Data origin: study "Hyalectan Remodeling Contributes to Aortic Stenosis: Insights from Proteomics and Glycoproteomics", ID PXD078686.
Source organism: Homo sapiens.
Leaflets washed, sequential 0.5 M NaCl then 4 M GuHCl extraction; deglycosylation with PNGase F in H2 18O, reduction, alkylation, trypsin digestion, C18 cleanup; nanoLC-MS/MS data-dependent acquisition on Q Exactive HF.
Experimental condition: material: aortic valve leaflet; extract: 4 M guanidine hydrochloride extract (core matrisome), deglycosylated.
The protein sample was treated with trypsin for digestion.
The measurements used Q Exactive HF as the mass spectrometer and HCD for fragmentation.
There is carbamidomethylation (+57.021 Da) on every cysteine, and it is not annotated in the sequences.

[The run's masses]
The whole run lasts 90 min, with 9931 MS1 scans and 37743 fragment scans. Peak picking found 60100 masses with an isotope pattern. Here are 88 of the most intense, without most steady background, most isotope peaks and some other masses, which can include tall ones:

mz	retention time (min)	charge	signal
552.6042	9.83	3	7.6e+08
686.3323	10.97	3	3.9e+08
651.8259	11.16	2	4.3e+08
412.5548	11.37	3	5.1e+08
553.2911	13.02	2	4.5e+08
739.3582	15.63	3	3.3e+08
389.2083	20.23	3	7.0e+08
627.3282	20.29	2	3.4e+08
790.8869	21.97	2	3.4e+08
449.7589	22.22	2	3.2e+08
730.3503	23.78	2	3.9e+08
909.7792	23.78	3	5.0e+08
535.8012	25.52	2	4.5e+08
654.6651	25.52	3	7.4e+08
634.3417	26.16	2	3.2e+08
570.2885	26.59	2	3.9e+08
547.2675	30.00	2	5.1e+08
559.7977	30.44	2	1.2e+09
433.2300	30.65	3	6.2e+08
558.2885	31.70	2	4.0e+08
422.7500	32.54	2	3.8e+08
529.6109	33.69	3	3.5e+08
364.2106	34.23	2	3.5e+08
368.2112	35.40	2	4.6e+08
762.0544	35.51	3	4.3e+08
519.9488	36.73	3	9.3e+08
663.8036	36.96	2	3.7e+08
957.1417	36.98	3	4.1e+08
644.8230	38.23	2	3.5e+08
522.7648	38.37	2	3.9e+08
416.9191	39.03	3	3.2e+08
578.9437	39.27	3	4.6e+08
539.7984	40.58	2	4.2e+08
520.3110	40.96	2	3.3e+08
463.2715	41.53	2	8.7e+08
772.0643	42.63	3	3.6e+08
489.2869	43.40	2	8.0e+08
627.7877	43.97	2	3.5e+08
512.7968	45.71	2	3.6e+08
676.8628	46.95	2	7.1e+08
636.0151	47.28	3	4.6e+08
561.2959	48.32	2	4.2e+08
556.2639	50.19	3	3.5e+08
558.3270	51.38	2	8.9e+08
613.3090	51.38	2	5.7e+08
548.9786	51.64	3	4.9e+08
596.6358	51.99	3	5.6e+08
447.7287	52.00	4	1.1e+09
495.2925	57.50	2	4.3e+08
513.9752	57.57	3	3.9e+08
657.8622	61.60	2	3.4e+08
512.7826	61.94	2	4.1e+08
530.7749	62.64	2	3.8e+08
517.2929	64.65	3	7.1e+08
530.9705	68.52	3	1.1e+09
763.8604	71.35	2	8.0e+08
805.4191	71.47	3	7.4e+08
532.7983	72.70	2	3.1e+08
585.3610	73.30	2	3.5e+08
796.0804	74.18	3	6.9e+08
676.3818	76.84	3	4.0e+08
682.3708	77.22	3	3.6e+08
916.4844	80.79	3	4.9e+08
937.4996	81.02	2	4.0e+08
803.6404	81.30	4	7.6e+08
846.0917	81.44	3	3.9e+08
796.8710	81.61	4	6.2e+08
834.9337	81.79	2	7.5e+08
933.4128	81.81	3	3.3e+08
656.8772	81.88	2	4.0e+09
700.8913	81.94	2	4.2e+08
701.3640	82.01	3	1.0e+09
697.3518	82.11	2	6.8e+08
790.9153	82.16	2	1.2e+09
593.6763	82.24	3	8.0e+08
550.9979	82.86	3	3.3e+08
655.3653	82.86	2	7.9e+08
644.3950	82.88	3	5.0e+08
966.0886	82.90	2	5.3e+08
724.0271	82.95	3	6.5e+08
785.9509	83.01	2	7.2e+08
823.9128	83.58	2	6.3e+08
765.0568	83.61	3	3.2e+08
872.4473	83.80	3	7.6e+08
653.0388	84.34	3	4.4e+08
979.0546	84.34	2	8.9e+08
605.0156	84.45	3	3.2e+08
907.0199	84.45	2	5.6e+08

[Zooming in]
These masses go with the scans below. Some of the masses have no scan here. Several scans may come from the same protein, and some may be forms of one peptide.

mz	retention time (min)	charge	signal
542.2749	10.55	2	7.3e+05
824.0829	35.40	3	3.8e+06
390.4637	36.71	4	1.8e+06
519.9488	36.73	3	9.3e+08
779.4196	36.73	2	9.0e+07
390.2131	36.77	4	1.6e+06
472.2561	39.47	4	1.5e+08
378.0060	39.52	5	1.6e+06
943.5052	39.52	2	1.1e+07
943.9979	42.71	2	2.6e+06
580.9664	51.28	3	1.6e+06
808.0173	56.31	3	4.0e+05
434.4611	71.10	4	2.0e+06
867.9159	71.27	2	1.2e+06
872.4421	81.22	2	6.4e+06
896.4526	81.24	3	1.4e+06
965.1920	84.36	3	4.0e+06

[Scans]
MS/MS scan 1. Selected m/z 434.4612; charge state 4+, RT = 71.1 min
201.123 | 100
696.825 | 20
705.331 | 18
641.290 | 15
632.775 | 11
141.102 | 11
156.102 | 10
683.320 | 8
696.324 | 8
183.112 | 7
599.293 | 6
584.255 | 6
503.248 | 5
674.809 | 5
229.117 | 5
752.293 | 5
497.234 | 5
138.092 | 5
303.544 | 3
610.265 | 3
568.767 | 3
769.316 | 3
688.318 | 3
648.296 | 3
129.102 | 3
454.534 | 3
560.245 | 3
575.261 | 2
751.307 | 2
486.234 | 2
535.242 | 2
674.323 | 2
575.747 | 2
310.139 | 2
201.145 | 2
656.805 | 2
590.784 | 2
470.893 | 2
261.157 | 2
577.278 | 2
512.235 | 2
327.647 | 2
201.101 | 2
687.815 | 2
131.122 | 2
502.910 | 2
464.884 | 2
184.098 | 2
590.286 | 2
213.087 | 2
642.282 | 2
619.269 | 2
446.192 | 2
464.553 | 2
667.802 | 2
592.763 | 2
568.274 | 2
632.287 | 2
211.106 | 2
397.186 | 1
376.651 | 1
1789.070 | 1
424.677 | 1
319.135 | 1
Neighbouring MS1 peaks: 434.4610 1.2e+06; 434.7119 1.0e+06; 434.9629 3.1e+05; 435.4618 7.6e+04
Peptide call: DLPPDTTLLDLQNNK and a calcium ion in place of two protons (+37.947 Da), position not fixed by the fragments 0.90
Annotated peaks: {"261.157": "y2", "769.316": "y6", "599.293": "y10++", "656.805": "y11++", "705.331": "y12++", "229.117": "b2", "129.102": "y1-H2O", "486.234": "y4-NH3", "751.307": "y6-H2O", "752.293": "y6-NH3", "376.651": "y6-NH3++", "590.286": "y10-H2O++", "590.784": "y10-NH3++", "648.296": "y11-NH3++", "696.324": "y12-H2O++", "696.825": "y12-NH3++", "211.106": "b2-H2O", "201.123": "a2", "213.087": "PD internal", "310.139": "PPD internal", "512.235": "PPDTT internal"}

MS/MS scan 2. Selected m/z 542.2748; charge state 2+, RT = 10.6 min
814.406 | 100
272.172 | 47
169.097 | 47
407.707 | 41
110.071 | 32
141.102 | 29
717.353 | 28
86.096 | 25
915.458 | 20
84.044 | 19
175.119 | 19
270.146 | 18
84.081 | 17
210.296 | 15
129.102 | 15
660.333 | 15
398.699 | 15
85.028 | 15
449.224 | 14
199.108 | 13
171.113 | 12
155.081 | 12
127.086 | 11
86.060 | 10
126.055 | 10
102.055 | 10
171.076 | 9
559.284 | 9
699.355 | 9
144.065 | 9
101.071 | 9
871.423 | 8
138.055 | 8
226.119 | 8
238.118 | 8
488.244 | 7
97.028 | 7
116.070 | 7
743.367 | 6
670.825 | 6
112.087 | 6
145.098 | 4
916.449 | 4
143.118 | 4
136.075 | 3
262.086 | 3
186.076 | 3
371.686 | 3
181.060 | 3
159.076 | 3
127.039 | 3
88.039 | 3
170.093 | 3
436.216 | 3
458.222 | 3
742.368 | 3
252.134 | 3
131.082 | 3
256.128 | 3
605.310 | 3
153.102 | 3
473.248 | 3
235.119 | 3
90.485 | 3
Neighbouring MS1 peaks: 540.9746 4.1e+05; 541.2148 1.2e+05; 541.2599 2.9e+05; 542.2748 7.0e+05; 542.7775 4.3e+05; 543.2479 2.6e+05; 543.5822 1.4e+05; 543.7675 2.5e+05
Peptide call: APTPGTASREP 0.99
Annotated peaks: {"116.070": "y1", "488.244": "y4", "559.284": "y5", "660.333": "y6", "717.353": "y7", "814.406": "y8", "407.707": "y8++", "915.458": "y9", "169.097": "b2", "270.146": "b3", "398.699": "y8-H2O++", "449.224": "y9-H2O++", "252.134": "b3-H2O", "141.102": "a2", "127.086": "PG-CO internal", "131.082": "GT-CO internal", "155.081": "PG internal", "159.076": "GT internal", "171.113": "PT-CO internal", "199.108": "PT internal", "238.118": "TPG-H2O internal", "256.128": "TPG internal", "84.044": "Imm-E-H2O", "102.055": "Imm-E", "112.087": "Imm-R-NH3"}

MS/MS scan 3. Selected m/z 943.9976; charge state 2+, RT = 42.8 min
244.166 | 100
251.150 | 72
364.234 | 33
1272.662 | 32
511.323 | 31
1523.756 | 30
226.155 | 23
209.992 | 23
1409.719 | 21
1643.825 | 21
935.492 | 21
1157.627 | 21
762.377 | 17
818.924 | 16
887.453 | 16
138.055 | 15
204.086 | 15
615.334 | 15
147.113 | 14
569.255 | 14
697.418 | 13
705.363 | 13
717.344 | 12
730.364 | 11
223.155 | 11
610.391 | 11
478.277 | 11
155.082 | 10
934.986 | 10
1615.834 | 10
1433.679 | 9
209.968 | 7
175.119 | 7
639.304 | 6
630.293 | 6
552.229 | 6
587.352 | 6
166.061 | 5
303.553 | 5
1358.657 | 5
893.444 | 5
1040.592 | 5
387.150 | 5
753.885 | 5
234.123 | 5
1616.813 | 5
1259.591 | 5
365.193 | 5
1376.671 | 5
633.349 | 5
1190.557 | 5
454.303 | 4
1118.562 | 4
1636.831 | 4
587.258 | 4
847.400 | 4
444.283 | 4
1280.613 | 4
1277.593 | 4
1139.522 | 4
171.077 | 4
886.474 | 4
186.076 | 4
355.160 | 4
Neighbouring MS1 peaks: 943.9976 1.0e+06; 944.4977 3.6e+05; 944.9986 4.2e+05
Peptide call: R(cit)CRLTPLPHEDGPLPK 0.25; else RCR(cit)LTPLPHEDGPLPK 0.10
Annotated peaks (top candidate): {"147.113": "y1", "244.166": "y2", "454.303": "y4", "511.323": "y5", "1376.671": "b11", "1433.679": "b12", "717.344": "b12++", "1643.825": "b14", "226.155": "y2-H2O", "1358.657": "b11-H2O", "1615.834": "a14", "934.986": "precursor-H2O++", "935.492": "precursor-NH3++"}

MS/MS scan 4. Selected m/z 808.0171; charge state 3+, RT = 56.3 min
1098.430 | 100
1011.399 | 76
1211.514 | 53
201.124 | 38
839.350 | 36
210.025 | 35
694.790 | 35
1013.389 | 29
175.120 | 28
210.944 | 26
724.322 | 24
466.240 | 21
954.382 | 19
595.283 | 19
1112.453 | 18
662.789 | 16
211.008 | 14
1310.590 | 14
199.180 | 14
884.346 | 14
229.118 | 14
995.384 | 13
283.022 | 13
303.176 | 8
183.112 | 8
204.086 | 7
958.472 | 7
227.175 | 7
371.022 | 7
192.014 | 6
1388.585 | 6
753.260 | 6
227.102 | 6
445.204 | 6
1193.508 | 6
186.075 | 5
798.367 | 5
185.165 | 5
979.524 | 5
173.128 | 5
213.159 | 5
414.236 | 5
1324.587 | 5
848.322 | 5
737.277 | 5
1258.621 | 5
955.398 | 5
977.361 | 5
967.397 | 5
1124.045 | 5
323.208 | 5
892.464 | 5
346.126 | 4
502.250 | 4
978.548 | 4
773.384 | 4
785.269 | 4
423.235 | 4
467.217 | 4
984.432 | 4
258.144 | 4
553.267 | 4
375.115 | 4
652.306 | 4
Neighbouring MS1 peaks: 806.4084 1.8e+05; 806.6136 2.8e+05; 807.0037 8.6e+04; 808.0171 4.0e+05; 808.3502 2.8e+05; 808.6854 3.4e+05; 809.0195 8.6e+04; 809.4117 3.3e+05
Peptide call: EVFSSCSSEVVLSGDDEEYQR 0.99
Annotated peaks: {"175.120": "y1", "303.176": "y2", "466.240": "y3", "595.283": "y4", "724.322": "y5", "839.350": "y6", "954.382": "y7", "1011.399": "y8", "1098.430": "y9", "1310.590": "y11", "229.118": "b2", "884.346": "b8", "1013.389": "b9", "1112.453": "b10", "1211.514": "b11", "445.204": "b4-H2O", "995.384": "b9-H2O", "1193.508": "b11-H2O", "201.124": "a2", "185.165": "VL-CO internal", "213.159": "VL internal", "258.144": "LSG internal", "375.115": "SGDD internal"}

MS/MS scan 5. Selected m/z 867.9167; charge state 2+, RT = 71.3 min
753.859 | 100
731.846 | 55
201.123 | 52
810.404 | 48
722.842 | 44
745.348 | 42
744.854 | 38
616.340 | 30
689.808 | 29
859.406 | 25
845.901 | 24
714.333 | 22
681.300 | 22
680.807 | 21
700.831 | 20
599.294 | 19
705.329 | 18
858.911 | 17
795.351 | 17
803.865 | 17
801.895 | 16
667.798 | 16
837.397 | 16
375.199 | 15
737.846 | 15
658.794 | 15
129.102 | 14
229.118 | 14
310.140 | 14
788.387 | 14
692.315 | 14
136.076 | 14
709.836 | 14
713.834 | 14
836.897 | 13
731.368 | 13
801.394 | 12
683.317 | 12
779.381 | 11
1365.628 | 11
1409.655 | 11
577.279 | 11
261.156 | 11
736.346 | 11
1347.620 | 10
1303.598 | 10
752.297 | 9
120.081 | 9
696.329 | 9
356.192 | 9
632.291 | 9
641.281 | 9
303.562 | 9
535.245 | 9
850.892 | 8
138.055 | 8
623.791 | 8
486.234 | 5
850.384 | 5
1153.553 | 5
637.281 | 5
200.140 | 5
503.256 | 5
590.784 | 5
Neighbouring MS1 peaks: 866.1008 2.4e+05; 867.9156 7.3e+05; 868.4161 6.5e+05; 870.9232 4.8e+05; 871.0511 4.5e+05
Same neutral mass as scan 1, at another charge and at about the same time. A modification may sit on another residue here, which would move the fragments between the two sites. Shared peaks include scan 1's b2, y2 and y12++.
Peptide call: DLPPDTTLLDLQNNK and a calcium ion in place of two protons (+37.947 Da), position not fixed by the fragments 0.90
Annotated peaks: {"261.156": "y2", "375.199": "y3", "503.256": "y4", "616.340": "y5", "731.368": "y6", "1409.655": "y12", "705.329": "y12++", "753.859": "y13++", "810.404": "y14++", "229.118": "b2", "129.102": "y1-H2O", "486.234": "y4-NH3", "696.329": "y12-H2O++", "744.854": "y13-H2O++", "745.348": "y13-NH3++", "801.394": "y14-H2O++", "801.895": "y14-NH3++", "201.123": "a2", "858.911": "precursor-H2O++", "859.406": "precursor-NH3++", "356.192": "LQN internal"}

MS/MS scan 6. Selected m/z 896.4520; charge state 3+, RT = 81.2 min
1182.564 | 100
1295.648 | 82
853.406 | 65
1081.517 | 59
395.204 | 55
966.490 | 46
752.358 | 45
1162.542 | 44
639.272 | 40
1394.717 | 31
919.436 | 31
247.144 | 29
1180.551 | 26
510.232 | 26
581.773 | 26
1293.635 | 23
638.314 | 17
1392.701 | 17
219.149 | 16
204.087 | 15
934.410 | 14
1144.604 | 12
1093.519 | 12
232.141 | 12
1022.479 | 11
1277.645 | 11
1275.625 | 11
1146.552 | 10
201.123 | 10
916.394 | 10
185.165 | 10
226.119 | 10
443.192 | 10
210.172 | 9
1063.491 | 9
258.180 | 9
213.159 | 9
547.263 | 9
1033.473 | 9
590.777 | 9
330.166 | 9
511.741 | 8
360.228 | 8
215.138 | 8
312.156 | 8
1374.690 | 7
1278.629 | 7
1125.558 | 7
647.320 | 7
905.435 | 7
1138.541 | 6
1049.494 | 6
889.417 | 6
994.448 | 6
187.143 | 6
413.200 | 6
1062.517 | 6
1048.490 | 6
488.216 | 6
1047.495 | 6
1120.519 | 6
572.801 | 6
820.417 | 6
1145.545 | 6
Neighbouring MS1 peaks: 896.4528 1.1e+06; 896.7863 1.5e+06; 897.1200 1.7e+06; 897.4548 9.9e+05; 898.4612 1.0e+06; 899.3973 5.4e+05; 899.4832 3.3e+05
Peptide call: no reliable match

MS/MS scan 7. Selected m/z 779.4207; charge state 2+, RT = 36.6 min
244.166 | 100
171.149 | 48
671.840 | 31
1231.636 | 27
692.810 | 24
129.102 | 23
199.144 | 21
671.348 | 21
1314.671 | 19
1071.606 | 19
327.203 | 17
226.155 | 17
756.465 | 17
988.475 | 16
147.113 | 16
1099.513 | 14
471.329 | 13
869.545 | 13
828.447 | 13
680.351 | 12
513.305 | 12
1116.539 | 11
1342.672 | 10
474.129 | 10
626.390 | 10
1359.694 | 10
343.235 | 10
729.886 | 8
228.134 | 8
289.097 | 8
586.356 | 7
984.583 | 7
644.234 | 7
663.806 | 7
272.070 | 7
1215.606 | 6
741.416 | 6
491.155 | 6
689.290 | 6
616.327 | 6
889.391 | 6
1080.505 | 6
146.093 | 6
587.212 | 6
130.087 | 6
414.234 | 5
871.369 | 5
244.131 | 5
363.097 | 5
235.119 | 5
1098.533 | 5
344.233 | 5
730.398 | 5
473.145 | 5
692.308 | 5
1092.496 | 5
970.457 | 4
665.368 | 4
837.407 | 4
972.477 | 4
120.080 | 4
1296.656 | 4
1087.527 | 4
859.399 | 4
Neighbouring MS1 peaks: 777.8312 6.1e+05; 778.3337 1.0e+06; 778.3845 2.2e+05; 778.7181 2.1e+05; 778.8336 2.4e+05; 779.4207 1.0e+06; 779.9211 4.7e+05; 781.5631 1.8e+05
Peptide call: VVQCSDLGLDKVPK 0.99
Annotated peaks: {"147.113": "y1", "244.166": "y2", "343.235": "y3", "471.329": "y4", "586.356": "y5", "756.465": "y7", "869.545": "y8", "1071.606": "y10", "1231.636": "y11", "616.327": "y11++", "1359.694": "y12", "680.351": "y12++", "729.886": "y13++", "199.144": "b2", "327.203": "b3", "689.290": "b6", "859.399": "b8", "972.477": "b9", "1215.606": "b11", "1314.671": "b12", "129.102": "y1-H2O", "130.087": "y1-NH3", "226.155": "y2-H2O", "1342.672": "y12-NH3", "671.348": "y12-H2O++", "671.840": "y12-NH3++", "1296.656": "b12-H2O", "171.149": "a2", "228.134": "VQ internal", "244.131": "DK internal", "289.097": "QC internal", "363.097": "CSD internal", "414.234": "GLDK internal", "491.155": "QCSD internal"}

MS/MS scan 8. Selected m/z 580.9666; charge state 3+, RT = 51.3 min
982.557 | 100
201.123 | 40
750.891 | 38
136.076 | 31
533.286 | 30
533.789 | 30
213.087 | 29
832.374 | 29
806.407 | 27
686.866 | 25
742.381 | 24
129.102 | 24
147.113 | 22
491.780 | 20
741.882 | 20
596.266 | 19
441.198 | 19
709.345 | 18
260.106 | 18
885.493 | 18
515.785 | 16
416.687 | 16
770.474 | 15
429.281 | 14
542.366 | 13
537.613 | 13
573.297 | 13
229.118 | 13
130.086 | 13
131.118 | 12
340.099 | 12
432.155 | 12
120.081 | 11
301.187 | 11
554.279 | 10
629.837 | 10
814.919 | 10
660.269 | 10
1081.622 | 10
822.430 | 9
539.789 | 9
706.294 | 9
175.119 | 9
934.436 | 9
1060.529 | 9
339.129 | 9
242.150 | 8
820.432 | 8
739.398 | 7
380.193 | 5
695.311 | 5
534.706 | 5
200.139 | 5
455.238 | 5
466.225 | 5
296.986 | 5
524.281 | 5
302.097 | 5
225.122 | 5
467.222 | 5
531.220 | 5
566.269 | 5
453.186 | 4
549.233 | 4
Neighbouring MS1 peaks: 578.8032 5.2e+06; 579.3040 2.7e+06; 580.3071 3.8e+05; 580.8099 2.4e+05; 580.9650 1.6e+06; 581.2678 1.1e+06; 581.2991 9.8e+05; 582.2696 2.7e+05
Peptide call: VEGDMQVPDLDIKGPK 0.99
Annotated peaks: {"147.113": "y1", "301.187": "y3", "429.281": "y4", "542.366": "y5", "770.474": "y7", "885.493": "y8", "982.557": "y9", "491.780": "y9++", "1081.622": "y10", "229.118": "b2", "660.269": "b6", "129.102": "y1-H2O", "130.086": "y1-NH3", "201.123": "a2", "302.097": "EGD internal", "432.155": "GDMQ internal", "441.198": "PDLD internal", "554.279": "PDLDI internal"}

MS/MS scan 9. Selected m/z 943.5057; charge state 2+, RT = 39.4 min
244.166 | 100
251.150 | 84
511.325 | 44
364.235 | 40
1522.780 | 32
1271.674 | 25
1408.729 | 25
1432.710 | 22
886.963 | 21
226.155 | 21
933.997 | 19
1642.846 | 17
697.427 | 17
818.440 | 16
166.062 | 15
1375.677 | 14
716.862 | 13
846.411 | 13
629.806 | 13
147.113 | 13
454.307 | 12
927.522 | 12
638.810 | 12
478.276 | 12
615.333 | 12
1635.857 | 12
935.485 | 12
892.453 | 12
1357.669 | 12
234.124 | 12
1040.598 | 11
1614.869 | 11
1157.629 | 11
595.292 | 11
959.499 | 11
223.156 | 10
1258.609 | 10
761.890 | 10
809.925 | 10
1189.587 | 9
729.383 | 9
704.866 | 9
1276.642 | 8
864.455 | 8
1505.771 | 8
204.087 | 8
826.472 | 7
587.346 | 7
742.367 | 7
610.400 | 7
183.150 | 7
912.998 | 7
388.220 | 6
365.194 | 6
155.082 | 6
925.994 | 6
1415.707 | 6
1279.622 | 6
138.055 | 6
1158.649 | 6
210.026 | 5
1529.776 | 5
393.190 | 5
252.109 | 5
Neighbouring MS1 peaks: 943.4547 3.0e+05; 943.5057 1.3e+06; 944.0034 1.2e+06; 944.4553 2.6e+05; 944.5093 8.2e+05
Peptide call: RCRLTPLPHEDGPLPK 0.90
Annotated peaks: {"147.113": "y1", "244.166": "y2", "454.307": "y4", "511.325": "y5", "892.453": "y8", "1375.677": "b11", "1432.710": "b12", "716.862": "b12++", "1529.776": "b13", "1642.846": "b14", "226.155": "y2-H2O", "1357.669": "b11-H2O"}

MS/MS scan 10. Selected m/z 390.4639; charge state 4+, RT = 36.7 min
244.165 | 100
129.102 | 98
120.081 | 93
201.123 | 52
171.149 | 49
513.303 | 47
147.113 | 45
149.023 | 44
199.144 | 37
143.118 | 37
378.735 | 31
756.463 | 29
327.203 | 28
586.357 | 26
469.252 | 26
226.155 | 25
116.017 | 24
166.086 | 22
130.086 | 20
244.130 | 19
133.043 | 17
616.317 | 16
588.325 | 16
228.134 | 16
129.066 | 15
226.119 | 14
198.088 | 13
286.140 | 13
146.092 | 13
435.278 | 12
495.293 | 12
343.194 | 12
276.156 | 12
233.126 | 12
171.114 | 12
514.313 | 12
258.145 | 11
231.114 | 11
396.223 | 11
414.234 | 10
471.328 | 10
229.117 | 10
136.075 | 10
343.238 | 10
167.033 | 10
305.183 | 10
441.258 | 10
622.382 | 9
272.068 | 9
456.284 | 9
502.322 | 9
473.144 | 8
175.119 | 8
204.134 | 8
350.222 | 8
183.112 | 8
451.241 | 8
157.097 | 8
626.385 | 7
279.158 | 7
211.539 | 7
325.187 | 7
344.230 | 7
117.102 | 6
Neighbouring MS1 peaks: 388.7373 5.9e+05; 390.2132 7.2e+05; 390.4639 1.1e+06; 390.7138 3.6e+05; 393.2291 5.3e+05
Peptide call: VVQCSDLGLDKVPK with an M+1 precursor 0.99
Annotated peaks: {"147.113": "y1", "244.165": "y2", "343.238": "y3", "471.328": "y4", "586.357": "y5", "350.222": "y6++", "756.463": "y7", "378.735": "y7++", "435.278": "y8++", "616.317": "y11++", "199.144": "b2", "327.203": "b3", "129.102": "y1-H2O", "130.086": "y1-NH3", "226.155": "y2-H2O", "171.149": "a2", "286.140": "DLG internal", "414.234": "GLDK internal", "456.284": "LDKV internal", "133.043": "Imm-C(cam)"}

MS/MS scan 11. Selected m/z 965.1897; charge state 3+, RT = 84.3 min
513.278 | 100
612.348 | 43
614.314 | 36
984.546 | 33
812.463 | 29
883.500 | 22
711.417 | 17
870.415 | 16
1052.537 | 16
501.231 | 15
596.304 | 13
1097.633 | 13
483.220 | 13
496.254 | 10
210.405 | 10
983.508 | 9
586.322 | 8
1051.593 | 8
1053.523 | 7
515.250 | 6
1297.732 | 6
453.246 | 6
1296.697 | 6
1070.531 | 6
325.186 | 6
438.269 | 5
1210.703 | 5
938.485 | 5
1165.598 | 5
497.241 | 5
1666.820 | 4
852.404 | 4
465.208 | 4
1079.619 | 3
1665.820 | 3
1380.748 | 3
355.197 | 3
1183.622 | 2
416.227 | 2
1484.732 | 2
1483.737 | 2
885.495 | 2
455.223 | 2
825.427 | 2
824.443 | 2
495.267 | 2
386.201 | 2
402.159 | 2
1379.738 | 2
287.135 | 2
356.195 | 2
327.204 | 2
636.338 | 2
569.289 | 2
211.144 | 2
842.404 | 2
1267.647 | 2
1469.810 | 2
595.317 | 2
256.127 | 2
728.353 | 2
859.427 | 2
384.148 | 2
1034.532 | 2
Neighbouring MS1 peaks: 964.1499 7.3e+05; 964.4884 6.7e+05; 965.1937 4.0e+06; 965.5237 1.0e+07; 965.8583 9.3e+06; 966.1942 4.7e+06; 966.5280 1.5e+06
Peptide call: VGSAADIPINISETDLSLLTATVVPPSGR 0.99
Annotated peaks: {"416.227": "y4", "513.278": "y5", "612.348": "y6", "711.417": "y7", "812.463": "y8", "883.500": "y9", "984.546": "y10", "1097.633": "y11", "1210.703": "y12", "1297.732": "y13", "386.201": "b5", "501.231": "b6", "614.314": "b7", "824.443": "b9", "938.485": "b10", "1051.593": "b11", "1267.647": "b13", "1483.737": "b15", "495.267": "y5-H2O", "496.254": "y5-NH3", "595.317": "y6-NH3", "1079.619": "y11-H2O", "483.220": "b6-H2O", "596.304": "b7-H2O", "1034.532": "b11-NH3", "1665.820": "b17-H2O", "1666.820": "b17-NH3", "586.322": "a7", "211.144": "IP internal", "287.135": "GSAA internal", "325.186": "PIN internal", "438.269": "IPIN internal", "1484.732": "b15 isotope"}

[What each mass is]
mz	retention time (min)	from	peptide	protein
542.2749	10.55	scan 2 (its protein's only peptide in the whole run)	APTPGTASREP	VWA1 (rests on one peptide)
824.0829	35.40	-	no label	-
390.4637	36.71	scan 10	VVQCSDLGLDKVPK with an M+1 precursor	DCN
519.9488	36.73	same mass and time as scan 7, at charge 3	VVQCSDLGLDKVPK	DCN
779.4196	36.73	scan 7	VVQCSDLGLDKVPK	DCN
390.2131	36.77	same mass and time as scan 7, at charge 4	VVQCSDLGLDKVPK	DCN
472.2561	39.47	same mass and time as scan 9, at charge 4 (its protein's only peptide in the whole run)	RCRLTPLPHEDGPLPK	FREM3 (rests on one peptide)
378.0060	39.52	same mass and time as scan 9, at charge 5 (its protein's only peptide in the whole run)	RCRLTPLPHEDGPLPK	FREM3 (rests on one peptide)
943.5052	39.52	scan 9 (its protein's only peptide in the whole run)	RCRLTPLPHEDGPLPK	FREM3 (rests on one peptide)
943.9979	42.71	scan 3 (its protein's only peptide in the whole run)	R(cit)CRLTPLPHEDGPLPK (only a guess)	FREM3, if the peptide is right (rests on one peptide)
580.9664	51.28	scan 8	VEGDMQVPDLDIKGPK	AHNAK
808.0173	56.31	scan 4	EVFSSCSSEVVLSGDDEEYQR	AHNAK
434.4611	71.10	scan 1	DLPPDTTLLDLQNNK and a calcium ion in place of two protons (+37.947 Da), position not fixed by the fragments	DCN
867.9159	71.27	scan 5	DLPPDTTLLDLQNNK plus a calcium ion in place of two protons (+37.947 Da), site not determined	DCN
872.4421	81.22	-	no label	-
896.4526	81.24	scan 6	no label	-
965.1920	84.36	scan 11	VGSAADIPINISETDLSLLTATVVPPSGR	FLNA

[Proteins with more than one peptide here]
- Scans 1, 5, 7 and 10: 2 peptides of Decorin (DCN, P07585). These scans cover residues 64-92 of its 359 residues.
- Scans 4 and 8: 2 peptides of Neuroblast differentiation-associated protein AHNAK (AHNAK, Q09666). These scans cover residues 103-123 and 3898-3913 of its 5890 residues.